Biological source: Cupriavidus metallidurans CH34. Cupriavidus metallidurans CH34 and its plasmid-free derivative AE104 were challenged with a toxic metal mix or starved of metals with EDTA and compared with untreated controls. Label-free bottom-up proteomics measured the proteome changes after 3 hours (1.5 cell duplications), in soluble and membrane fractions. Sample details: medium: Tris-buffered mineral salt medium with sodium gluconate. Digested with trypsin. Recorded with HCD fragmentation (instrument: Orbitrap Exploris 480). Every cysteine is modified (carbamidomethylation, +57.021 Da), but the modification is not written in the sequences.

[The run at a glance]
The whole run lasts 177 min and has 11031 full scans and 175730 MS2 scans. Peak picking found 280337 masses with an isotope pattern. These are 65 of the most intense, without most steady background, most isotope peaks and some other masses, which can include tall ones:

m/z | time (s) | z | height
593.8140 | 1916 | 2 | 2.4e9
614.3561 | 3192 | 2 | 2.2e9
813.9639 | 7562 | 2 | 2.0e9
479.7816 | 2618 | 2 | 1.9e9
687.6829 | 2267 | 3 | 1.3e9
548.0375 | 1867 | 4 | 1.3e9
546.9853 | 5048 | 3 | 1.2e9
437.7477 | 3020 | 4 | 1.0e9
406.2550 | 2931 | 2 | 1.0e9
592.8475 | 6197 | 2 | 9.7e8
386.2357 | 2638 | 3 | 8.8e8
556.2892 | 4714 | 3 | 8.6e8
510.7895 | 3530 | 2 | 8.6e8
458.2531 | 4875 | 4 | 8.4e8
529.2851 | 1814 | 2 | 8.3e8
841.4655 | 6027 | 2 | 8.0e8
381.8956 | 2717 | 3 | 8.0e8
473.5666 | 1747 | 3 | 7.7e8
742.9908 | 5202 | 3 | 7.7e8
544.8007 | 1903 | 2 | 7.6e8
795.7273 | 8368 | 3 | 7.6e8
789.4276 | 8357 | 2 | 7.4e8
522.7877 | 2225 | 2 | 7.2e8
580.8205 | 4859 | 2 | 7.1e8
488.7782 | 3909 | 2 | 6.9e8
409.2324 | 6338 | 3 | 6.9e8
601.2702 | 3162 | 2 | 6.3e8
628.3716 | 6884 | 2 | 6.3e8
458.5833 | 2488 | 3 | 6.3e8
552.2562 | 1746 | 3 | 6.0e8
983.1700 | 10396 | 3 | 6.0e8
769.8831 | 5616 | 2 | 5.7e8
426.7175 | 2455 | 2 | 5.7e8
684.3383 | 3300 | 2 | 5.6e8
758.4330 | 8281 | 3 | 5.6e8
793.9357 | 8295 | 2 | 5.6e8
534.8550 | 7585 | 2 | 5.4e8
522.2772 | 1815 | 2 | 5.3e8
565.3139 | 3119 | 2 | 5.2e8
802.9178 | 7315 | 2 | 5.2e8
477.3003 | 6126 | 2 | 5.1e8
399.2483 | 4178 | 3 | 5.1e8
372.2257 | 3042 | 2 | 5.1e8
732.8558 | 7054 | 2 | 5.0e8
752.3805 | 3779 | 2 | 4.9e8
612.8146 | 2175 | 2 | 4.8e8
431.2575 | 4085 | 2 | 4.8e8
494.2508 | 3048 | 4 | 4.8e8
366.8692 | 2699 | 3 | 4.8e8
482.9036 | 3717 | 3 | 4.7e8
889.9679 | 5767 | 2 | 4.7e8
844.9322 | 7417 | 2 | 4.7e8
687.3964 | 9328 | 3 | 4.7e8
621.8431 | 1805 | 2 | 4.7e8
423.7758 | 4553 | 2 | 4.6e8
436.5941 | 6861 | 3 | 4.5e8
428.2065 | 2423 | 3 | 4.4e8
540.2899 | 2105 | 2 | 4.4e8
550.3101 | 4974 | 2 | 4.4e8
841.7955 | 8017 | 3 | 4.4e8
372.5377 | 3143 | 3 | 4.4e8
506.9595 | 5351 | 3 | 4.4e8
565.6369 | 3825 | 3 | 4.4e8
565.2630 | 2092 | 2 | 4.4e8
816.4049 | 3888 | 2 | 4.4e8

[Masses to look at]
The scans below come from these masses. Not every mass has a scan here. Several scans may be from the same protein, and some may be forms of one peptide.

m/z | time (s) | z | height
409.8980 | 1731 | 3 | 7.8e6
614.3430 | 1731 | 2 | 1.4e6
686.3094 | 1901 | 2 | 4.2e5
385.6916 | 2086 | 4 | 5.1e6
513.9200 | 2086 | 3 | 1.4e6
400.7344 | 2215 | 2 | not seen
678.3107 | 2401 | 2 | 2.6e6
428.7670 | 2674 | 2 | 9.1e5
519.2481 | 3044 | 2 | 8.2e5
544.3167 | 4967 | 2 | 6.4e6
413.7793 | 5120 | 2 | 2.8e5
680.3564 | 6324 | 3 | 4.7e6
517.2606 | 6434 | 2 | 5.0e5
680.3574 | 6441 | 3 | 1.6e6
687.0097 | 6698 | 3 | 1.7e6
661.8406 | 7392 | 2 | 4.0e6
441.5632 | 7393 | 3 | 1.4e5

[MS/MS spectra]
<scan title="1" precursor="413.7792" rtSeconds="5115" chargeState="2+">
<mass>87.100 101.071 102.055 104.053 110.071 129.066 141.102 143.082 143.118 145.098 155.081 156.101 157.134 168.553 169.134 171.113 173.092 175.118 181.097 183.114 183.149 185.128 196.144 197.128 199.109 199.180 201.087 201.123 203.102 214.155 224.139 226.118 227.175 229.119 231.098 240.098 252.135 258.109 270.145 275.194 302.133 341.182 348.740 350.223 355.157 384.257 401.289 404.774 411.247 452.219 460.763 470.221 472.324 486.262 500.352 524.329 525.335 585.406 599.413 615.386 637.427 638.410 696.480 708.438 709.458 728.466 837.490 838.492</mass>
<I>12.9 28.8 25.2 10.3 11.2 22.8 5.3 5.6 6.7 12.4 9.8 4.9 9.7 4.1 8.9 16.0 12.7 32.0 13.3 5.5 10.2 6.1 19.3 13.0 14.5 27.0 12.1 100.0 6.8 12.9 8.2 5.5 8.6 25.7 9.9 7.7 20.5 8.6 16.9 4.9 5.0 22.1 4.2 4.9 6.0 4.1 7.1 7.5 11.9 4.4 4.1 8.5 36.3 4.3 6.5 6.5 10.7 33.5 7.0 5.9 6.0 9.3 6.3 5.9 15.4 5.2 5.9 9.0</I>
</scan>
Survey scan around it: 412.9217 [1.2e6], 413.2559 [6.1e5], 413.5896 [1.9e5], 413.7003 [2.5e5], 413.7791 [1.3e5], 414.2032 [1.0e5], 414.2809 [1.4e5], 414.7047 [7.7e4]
Shortlist:
- QLIALLR - 0.85
- anything else - 0.15
Protein: Transcriptional regulator, AsnC family (Rmet_5648, Q1LBG9)
Fragment annotation: 101.07 (a1), 175.12 (y1), 214.16 (a2), 224.14 (b2-18), 384.26 (y3-17), 401.29 (y3), 404.77 (parent-18^2), 472.32 (y4), 585.41 (y5)

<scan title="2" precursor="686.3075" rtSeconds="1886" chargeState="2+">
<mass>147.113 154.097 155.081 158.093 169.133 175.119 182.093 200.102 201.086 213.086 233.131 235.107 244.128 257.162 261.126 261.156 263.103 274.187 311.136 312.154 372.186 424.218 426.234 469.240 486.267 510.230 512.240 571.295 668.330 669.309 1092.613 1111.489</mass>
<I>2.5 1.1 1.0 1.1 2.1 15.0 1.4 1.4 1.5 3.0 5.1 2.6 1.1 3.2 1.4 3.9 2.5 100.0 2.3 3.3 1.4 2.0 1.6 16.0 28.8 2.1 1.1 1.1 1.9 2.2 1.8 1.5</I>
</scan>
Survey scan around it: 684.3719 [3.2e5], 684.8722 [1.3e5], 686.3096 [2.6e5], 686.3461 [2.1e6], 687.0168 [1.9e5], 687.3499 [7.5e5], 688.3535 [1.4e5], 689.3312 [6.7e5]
Shortlist:
- M[Oxidation]IAEDGADYATAK - 0.90
Protein: UDP-N-acetylmuramate--alanine ligase (Rmet_3061, Q1LIU3)
Fragment annotation: 147.11 (y1), 233.13 (a2), 261.13 (b2), 668.33 (y6), 1111.49 (y11)

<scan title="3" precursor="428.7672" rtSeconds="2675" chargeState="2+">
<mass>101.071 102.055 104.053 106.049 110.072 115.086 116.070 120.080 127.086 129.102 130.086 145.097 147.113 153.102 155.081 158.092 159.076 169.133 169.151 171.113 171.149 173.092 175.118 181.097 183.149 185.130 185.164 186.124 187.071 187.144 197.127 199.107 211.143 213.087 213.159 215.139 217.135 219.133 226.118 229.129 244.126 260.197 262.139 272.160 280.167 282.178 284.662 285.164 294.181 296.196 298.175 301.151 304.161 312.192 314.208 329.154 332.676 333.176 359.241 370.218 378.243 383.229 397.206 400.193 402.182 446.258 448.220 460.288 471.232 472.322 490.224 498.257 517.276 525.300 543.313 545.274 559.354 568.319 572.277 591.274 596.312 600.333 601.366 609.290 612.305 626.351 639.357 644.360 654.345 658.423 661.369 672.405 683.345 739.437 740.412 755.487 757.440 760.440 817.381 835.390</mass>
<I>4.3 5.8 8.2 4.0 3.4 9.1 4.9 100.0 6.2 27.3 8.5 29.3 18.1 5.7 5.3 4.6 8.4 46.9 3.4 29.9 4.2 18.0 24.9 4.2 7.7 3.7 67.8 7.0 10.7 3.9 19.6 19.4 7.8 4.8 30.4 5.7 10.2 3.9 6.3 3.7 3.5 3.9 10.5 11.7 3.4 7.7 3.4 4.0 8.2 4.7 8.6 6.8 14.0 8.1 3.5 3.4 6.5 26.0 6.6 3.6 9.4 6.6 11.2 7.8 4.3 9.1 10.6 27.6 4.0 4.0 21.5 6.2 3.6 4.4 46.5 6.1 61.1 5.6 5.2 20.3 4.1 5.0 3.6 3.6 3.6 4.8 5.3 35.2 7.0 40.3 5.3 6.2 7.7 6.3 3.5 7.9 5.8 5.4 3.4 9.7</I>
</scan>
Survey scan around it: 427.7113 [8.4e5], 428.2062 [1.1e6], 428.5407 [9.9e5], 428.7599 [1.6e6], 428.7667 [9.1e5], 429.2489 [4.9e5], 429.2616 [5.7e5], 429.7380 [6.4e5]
Shortlist:
- TPVVTLAR - 0.99
Protein: Transcriptional regulator, AsnC family (Rmet_5648, Q1LBG9)
Fragment annotation: 158.09 (y1-17), 171.11 (a2), 175.12 (y1), 181.10 (b2-18), 199.11 (b2), 229.13 (y2-17), 280.17 (b3-18), 296.20 (int. PVV), 298.18 (b3), 359.24 (y3), 378.24 (y7^2), 460.29 (y4), 559.35 (y5), 658.42 (y6)
Looks chimeric with: VLTPLADK/2 at m/z 428.76, with 147.11 (y1), 213.16 (b2), 262.14 (y2), 314.21 (b3), 333.18 (y3), 446.26 (y4), 543.31 (y5), 644.36 (y6), 757.44 (y7)

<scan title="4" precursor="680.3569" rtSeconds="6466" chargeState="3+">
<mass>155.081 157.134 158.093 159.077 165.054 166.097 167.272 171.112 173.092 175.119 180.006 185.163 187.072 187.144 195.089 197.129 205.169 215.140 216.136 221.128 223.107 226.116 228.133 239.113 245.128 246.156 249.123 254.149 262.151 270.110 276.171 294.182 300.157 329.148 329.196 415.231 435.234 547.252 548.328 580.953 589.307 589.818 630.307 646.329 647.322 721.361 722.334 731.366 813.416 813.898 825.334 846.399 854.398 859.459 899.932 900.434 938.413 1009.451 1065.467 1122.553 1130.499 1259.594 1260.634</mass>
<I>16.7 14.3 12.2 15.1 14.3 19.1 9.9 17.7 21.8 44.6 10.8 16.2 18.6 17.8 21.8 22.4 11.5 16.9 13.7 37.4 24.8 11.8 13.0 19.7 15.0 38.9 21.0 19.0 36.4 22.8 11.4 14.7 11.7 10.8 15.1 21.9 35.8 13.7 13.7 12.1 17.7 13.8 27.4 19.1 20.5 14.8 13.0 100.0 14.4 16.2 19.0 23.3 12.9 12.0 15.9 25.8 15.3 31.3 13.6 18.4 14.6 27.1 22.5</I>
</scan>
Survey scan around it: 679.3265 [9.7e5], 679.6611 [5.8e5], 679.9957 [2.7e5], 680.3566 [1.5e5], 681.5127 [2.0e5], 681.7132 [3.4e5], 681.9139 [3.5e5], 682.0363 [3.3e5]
Shortlist:
- ATLGAPVGIHLALYDADDAR - 0.99
Protein: UDP-N-acetylmuramate--alanine ligase (Rmet_3061, Q1LIU3)
Fragment annotation: 155.08 (b2-18), 158.09 (y1-17), 173.09 (b2), 175.12 (y1), 246.16 (y2), 254.15 (int. PVG), 547.25 (y5), 630.31 (y11^2), 813.42 (y15^2), 825.33 (y7), 938.41 (y8), 1009.45 (y9), 1122.55 (y10), 1259.59 (y11)

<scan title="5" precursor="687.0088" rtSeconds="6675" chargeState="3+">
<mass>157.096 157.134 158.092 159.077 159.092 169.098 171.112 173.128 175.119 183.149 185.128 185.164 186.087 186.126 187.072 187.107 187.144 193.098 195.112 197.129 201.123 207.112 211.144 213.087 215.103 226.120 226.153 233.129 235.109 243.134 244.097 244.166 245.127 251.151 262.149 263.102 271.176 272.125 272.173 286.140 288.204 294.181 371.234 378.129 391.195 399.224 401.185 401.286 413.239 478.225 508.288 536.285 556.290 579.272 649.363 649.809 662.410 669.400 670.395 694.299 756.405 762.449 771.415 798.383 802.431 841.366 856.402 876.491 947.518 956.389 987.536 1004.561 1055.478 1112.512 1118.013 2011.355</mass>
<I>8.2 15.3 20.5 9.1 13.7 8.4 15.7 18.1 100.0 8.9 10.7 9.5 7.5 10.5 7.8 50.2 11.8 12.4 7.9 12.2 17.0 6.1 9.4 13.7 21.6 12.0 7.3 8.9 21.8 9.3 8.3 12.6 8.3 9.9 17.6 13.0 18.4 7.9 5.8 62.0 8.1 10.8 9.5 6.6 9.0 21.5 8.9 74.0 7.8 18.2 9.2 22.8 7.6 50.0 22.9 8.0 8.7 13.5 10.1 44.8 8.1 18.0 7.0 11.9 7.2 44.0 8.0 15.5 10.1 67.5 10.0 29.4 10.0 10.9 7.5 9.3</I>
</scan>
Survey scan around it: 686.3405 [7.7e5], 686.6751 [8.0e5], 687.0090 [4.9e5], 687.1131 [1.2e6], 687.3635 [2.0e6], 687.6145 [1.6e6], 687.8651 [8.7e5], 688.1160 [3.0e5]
Shortlist:
- DVALHLLNAGVDFDTSESR - 0.99
Protein: UDP-N-acetylmuramate--alanine ligase (Rmet_3061, Q1LIU3)
Fragment annotation: 157.10 (int. GV), 157.13 (int. AL-28), 158.09 (y1-17), 171.11 (int. VA), 175.12 (y1), 185.13 (int. AL), 186.09 (int. NA), 187.11 (a2), 215.10 (b2), 235.11 (int. DF-28), 245.13 (y2-17), 251.15 (int. LH), 262.15 (y2), 263.10 (int. DF), 272.13 (int. GVD), 286.14 (b3), 378.13 (int. DFD), 391.20 (y3), 399.22 (b4), 478.23 (y4), 508.29 (a5), 536.29 (b5), 579.27 (y5), 649.36 (b6), 694.30 (y6), 762.45 (b7), 841.37 (y7), 876.49 (b8), 947.52 (b9), 956.39 (y8), 987.54 (b10-17), 1004.56 (b10), 1055.48 (y9)

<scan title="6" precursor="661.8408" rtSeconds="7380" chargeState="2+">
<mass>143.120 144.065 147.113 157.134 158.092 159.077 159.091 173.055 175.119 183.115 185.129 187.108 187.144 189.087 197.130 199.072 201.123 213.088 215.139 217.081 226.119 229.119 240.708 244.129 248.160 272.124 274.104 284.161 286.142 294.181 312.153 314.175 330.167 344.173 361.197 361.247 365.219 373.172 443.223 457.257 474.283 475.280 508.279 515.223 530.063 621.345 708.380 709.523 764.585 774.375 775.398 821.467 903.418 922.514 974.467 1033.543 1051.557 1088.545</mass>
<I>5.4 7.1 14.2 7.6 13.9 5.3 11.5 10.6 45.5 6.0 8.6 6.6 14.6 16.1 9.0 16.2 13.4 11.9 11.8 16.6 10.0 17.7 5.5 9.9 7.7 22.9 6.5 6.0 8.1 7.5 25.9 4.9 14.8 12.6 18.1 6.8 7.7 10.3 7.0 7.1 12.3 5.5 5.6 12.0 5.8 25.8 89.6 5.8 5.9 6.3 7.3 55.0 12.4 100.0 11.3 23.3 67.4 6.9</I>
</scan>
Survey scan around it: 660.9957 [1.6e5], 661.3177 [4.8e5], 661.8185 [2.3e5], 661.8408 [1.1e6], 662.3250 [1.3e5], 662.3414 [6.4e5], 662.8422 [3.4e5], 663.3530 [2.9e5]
Shortlist:
- GDVETLSFLWR - 0.99
Protein: UDP-N-acetylmuramate--alanine ligase (Rmet_3061, Q1LIU3)
Fragment annotation: 158.09 (y1-17), 159.09 (immonium W), 173.06 (b2), 175.12 (y1), 187.14 (int. TL-28), 197.13 (int. TL-18), 201.12 (int. LS), 215.14 (int. TL), 229.12 (int. VE), 244.13 (a3), 272.12 (b3), 312.15 (int. VET-18), 330.17 (int. VET), 344.17 (y2-17), 361.20 (y2), 457.26 (y3-17), 474.28 (y3), 621.35 (y4), 708.38 (y5), 821.47 (y6), 922.51 (y7), 1033.54 (y8-18), 1051.56 (y8)

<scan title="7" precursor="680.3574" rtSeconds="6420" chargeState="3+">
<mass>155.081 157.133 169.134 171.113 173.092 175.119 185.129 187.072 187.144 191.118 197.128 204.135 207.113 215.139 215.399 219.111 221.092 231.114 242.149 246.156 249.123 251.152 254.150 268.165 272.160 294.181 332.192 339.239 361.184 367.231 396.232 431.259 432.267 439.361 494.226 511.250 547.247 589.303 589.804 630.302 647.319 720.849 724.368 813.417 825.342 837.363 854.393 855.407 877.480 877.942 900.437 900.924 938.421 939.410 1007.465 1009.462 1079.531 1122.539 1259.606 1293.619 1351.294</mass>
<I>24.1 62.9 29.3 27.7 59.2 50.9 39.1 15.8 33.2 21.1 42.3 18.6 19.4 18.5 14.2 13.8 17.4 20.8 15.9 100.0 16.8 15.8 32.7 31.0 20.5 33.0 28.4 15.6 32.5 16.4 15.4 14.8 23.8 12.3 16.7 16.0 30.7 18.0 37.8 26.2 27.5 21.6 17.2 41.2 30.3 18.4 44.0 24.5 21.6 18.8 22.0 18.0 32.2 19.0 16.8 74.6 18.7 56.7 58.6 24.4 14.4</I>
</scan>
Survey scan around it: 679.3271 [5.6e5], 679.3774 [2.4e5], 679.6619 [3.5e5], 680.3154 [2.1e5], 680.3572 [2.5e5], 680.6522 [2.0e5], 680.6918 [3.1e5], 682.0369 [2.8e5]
The same precursor as scan 4. The peaks in common include scan 4's y5, y7, y8, y9, y10, y11, y11^2 and y15^2.
Shortlist:
- ATLGAPVGIHLALYDADDAR - 0.99
Protein: UDP-N-acetylmuramate--alanine ligase (Rmet_3061, Q1LIU3)
Fragment annotation: 155.08 (b2-18), 173.09 (b2), 175.12 (y1), 242.15 (int. LGA), 246.16 (y2), 254.15 (int. PVG), 268.17 (b3-18), 272.16 (int. TLG), 361.18 (y3), 367.23 (int. PVGI), 547.25 (y5), 630.30 (y11^2), 813.42 (y15^2), 825.34 (y7), 938.42 (y8), 1009.46 (y9), 1122.54 (y10), 1259.61 (y11)

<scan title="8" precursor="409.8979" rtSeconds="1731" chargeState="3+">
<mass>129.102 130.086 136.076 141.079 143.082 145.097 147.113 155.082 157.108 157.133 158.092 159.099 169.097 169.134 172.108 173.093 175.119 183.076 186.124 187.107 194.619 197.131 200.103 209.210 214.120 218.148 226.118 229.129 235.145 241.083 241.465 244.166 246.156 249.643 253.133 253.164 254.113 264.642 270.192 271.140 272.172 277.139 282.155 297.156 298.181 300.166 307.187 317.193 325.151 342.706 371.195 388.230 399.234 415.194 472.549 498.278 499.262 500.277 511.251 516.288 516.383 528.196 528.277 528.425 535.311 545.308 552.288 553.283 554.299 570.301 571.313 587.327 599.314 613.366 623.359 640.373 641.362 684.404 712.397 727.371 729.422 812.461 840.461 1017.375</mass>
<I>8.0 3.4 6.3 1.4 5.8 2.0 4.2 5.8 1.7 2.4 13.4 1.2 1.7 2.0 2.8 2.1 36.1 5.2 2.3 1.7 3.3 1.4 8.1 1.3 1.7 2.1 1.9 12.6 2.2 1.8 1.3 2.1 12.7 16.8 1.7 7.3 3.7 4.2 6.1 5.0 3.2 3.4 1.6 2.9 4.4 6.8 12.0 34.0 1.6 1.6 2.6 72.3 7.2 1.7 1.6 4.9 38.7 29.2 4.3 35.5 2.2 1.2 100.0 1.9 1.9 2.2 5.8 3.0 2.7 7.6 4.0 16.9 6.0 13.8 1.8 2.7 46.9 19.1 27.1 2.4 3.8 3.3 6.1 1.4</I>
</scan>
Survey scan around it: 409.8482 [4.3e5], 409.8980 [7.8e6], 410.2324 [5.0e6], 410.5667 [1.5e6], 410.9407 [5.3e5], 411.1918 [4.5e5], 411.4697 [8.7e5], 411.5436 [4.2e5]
Shortlist:
- LREEIAQAAAR - 0.99
Protein: UDP-N-acetylmuramate--alanine ligase (Rmet_3061, Q1LIU3)
Fragment annotation: 143.08 (int. AA), 157.11 (y1-18), 158.09 (y1-17), 159.10 (y3^2), 172.11 (int. AQ-28), 175.12 (y1), 194.62 (y4^2), 200.10 (int. AQ), 214.12 (int. AAA), 229.13 (y2-17), 246.16 (y2), 253.16 (b2-17), 264.64 (b4^2), 270.19 (b2), 271.14 (int. AQA), 300.17 (y3-17), 317.19 (y3), 388.23 (y4), 399.23 (b3), 415.19 (int. REE), 499.26 (y5-17), 511.25 (b4-17), 516.29 (y5), 528.28 (b4), 570.30 (y6-17), 587.33 (y6), 613.37 (a5), 641.36 (b5), 684.40 (a6), 712.40 (b6), 812.46 (a7), 840.46 (b7)

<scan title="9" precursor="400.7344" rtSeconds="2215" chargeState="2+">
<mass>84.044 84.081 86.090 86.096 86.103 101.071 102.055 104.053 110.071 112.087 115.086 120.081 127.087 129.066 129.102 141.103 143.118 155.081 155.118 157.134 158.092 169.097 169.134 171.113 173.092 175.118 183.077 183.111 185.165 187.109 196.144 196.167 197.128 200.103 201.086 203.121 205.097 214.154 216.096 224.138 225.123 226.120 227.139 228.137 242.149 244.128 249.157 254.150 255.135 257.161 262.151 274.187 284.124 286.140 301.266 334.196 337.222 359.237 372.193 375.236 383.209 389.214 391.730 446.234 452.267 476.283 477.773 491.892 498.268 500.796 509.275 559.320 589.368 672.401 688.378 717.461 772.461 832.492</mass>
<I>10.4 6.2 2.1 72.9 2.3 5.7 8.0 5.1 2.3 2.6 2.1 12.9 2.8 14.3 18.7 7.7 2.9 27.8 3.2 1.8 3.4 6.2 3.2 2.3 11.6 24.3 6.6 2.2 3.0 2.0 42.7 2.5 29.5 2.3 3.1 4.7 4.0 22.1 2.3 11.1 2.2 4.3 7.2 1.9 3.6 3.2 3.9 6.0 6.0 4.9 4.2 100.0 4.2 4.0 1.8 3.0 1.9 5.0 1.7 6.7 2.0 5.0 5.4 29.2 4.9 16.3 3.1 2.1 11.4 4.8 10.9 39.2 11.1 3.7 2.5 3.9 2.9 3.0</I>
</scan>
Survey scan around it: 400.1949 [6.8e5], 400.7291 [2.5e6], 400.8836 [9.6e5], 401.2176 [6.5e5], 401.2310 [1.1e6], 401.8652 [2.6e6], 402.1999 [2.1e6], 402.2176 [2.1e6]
Shortlist:
- QILGDVR - 0.99
Protein: UDP-N-acetylmuramate--alanine ligase (Rmet_3061, Q1LIU3)
Fragment annotation: 84.04 (immonium Q-17), 86.10 (immonium L/I), 101.07 (a1), 112.09 (immonium R-17), 143.12 (int. LG-28), 158.09 (y1-17), 171.11 (int. LG), 175.12 (y1), 214.15 (a2), 224.14 (b2-18), 225.12 (b2-17), 242.15 (b2), 257.16 (y2-17), 274.19 (y2), 286.14 (int. LGD), 337.22 (b3-18), 389.21 (y3), 391.73 (parent-18^2), 446.23 (y4), 509.28 (b5-18), 559.32 (y5), 672.40 (y6)

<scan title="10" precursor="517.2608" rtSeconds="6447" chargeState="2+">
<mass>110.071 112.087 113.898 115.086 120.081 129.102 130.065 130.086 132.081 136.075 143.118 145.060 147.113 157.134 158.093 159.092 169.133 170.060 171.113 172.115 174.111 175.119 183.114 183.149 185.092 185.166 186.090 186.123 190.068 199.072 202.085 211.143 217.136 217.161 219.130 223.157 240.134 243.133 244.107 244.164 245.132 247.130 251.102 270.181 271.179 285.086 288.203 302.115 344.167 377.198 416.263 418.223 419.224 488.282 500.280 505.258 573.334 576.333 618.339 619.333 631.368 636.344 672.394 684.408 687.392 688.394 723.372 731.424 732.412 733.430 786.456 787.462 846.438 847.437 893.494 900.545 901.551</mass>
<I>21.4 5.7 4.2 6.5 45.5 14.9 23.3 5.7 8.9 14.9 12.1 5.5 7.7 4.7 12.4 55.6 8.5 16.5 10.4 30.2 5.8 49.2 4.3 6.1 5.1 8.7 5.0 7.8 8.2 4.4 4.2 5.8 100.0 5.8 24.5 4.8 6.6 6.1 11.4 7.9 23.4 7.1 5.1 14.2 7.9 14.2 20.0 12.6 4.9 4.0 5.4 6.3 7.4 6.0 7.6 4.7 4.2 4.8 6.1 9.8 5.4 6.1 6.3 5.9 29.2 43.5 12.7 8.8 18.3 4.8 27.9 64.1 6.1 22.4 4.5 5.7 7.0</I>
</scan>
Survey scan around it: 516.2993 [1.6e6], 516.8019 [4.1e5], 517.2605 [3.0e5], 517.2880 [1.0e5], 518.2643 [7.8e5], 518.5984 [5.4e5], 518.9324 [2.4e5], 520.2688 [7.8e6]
Shortlist:
- WDLMAELR - 0.99
Protein: Transcriptional regulator, AsnC family (Rmet_5648, Q1LBG9)
Fragment annotation: 112.09 (immonium R-17), 158.09 (y1-17), 159.09 (immonium W), 175.12 (y1), 271.18 (y2-17), 288.20 (y2), 302.12 (b2), 488.28 (y4), 619.33 (y5), 732.41 (y6), 847.44 (y7)

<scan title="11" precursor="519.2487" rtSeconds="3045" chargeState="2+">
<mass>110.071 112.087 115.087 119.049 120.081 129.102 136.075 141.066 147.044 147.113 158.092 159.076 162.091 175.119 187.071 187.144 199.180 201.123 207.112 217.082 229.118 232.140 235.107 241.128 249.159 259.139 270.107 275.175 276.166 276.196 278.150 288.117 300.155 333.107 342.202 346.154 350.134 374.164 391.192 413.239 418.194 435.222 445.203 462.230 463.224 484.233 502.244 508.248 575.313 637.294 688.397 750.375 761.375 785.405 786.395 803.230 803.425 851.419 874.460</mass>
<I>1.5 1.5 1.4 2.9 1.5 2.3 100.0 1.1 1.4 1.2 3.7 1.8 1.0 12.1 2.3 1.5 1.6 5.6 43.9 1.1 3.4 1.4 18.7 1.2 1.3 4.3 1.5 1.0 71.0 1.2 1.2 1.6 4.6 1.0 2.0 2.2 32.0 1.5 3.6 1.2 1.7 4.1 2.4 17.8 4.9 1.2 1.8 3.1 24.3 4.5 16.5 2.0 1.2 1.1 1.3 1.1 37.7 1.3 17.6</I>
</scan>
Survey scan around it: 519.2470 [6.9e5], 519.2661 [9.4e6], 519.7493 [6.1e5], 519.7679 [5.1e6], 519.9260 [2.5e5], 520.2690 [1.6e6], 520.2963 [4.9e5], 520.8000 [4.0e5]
Shortlist:
- ADTLEAFDR - 0.75
- anything else - 0.25
Protein: Transcriptional regulator, AsnC family (Rmet_5648, Q1LBG9), if the peptide is right
Fragment annotation: 112.09 (immonium R-17), 120.08 (immonium F), 158.09 (y1-17), 159.08 (a2), 175.12 (y1), 187.07 (b2), 270.11 (b3-18), 288.12 (b3), 508.25 (y4), 637.29 (y5), 750.38 (y6), 851.42 (y7)
Looks chimeric with: YADLIADTR/2 at m/z 519.27, with 235.11 (b2), 276.17 (y2), 350.13 (b3), 391.19 (y3), 462.23 (y4), 575.31 (y5), 688.40 (y6), 803.43 (y7), 874.46 (y8)

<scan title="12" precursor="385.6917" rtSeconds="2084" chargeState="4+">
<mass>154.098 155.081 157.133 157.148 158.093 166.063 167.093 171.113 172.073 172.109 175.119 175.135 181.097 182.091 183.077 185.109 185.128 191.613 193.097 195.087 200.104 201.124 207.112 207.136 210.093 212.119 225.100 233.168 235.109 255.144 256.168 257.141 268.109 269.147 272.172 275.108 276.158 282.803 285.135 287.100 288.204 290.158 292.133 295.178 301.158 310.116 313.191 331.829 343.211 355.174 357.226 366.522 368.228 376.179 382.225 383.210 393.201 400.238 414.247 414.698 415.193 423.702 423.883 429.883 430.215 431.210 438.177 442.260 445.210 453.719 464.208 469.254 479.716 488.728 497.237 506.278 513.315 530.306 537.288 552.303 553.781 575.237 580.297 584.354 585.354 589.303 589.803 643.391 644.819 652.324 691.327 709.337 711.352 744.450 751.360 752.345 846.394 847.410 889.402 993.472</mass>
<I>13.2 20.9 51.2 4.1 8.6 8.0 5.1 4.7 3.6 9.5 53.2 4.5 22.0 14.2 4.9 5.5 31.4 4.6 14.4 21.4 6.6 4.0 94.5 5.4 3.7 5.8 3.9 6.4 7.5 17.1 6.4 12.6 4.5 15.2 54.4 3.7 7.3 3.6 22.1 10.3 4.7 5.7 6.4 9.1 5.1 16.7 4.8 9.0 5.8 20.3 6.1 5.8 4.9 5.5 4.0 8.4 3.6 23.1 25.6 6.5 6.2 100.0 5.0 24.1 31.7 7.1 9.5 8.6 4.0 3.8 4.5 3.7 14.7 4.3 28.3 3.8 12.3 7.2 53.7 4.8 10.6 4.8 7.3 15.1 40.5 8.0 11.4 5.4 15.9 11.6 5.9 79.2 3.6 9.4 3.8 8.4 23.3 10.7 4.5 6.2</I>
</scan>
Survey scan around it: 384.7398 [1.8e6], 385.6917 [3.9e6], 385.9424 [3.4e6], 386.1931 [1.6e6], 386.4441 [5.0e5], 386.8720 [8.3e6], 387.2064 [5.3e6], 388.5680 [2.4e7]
Shortlist:
- AYQALFHGDHQPR - 0.99
Protein: UDP-N-acetylmuramate--alanine ligase (Rmet_3061, Q1LIU3)
Fragment annotation: 158.09 (y1-17), 167.09 (int. HG-28), 172.11 (int. QA-28), 175.12 (y1), 195.09 (int. HG), 200.10 (int. QA), 207.11 (a2), 235.11 (b2), 255.14 (y2-17), 257.14 (int. FH-28), 269.15 (y4^2), 272.17 (y2), 282.80 (y7^3), 285.14 (int. FH), 310.12 (int. HGD), 331.83 (y8^3), 355.17 (y6^2), 383.21 (y3-17), 393.20 (y10^3), 400.24 (y3), 414.70 (y7-18^2), 415.19 (y7-17^2), 423.70 (y7^2), 438.18 (int. GDHQ), 469.25 (int. ALFH), 488.73 (y8-17^2), 497.24 (y8^2), 537.29 (y4), 553.78 (y9^2), 580.30 (y10-18^2), 589.30 (y10^2), 589.80 (y10^2 isotope), 644.82 (y11-17^2), 652.32 (y5), 691.33 (y6-18), 709.34 (y6), 846.39 (y7), 993.47 (y8)
Looks chimeric with: ALAVAAPR/2 at m/z 384.74, with 185.13 (b2), 256.17 (b3), 343.21 (y3), 414.25 (y4), 513.32 (y5), 584.35 (y6)

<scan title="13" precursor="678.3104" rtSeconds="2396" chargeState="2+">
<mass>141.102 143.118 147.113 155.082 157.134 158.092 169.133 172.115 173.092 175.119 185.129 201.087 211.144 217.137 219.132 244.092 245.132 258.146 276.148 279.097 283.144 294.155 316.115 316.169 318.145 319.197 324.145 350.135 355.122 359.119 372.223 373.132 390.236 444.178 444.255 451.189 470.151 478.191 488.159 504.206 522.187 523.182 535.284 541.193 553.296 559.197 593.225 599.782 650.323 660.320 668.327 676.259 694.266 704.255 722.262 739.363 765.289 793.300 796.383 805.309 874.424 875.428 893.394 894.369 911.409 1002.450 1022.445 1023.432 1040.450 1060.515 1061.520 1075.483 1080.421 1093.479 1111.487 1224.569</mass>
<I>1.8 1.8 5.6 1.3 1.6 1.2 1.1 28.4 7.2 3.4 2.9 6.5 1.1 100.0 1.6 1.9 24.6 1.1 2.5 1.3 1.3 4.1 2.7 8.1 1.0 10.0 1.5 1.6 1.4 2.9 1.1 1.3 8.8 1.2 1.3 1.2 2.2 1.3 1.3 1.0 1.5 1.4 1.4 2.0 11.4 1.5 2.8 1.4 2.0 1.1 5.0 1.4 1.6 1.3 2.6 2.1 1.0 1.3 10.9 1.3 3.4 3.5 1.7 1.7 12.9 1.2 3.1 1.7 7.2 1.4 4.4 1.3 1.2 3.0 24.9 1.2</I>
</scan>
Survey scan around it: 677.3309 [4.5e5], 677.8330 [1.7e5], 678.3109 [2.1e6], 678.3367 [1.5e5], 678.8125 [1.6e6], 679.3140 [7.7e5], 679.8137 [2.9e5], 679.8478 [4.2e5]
Compared with scan 2, this peptide measures about 15.99 Da lighter. Recurring here: that scan's y1, y6 and y11. Moved by the same mass: that scan's b2 to 245.13.
Shortlist:
- MIAEDGADYATAK - 0.99
Protein: UDP-N-acetylmuramate--alanine ligase (Rmet_3061, Q1LIU3)
Fragment annotation: 147.11 (y1), 155.08 (int. AT-18), 157.13 (int. IA-28), 173.09 (int. AT), 185.13 (int. IA), 201.09 (int. AE), 217.14 (a2), 244.09 (int. DGA), 245.13 (b2), 279.10 (int. DY), 316.12 (int. AED), 316.17 (b3), 319.20 (y3), 350.14 (int. ADY), 359.12 (int. DGAD), 372.22 (y4-18), 373.13 (int. AEDG), 390.24 (y4), 535.28 (y5-18), 553.30 (y5), 650.32 (y6-18), 668.33 (y6), 739.36 (y7), 796.38 (y8), 893.39 (y9-18), 911.41 (y9), 1022.45 (y10-18), 1023.43 (y10-17), 1040.45 (y10), 1093.48 (y11-18), 1111.49 (y11), 1224.57 (y12)

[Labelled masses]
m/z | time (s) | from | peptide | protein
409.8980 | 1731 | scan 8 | LREEIAQAAAR | UDP-N-acetylmuramate--alanine ligase (Q1LIU3)
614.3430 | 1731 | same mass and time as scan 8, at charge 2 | LREEIAQAAAR | UDP-N-acetylmuramate--alanine ligase (Q1LIU3)
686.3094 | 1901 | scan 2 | M[Oxidation]IAEDGADYATAK | UDP-N-acetylmuramate--alanine ligase (Q1LIU3)
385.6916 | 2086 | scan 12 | AYQALFHGDHQPR | UDP-N-acetylmuramate--alanine ligase (Q1LIU3)
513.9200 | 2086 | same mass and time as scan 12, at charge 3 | AYQALFHGDHQPR | UDP-N-acetylmuramate--alanine ligase (Q1LIU3)
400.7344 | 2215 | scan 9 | QILGDVR | UDP-N-acetylmuramate--alanine ligase (Q1LIU3)
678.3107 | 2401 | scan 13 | MIAEDGADYATAK | UDP-N-acetylmuramate--alanine ligase (Q1LIU3)
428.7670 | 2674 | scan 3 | TPVVTLAR | Transcriptional regulator, AsnC family (Q1LBG9)
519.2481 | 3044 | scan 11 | ADTLEAFDR (uncertain) | Transcriptional regulator, AsnC family (Q1LBG9), if the peptide is right
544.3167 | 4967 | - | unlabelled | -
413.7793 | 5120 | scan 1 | QLIALLR | Transcriptional regulator, AsnC family (Q1LBG9)
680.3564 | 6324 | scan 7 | ATLGAPVGIHLALYDADDAR | UDP-N-acetylmuramate--alanine ligase (Q1LIU3)
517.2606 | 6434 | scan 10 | WDLMAELR | Transcriptional regulator, AsnC family (Q1LBG9)
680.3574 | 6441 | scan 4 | ATLGAPVGIHLALYDADDAR | UDP-N-acetylmuramate--alanine ligase (Q1LIU3)
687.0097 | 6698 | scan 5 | DVALHLLNAGVDFDTSESR | UDP-N-acetylmuramate--alanine ligase (Q1LIU3)
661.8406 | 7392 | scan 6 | GDVETLSFLWR | UDP-N-acetylmuramate--alanine ligase (Q1LIU3)
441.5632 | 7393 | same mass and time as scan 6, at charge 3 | GDVETLSFLWR | UDP-N-acetylmuramate--alanine ligase (Q1LIU3)

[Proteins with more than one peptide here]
- Scans 1, 3 and 10: 3 peptides of Transcriptional regulator, AsnC family (Rmet_5648, Q1LBG9). These scans cover residues 7-13, 18-25 and 99-106 of its 140 residues. Scan 11 may belong here too.
- Scans 2, 4, 5, 6, 7, 8, 9, 12 and 13: 7 peptides of UDP-N-acetylmuramate--alanine ligase (Rmet_3061, Q1LIU3). These scans cover residues 12-35, 41-47, 65-77, 126-144, 150-160 and 178-197 of its 227 residues.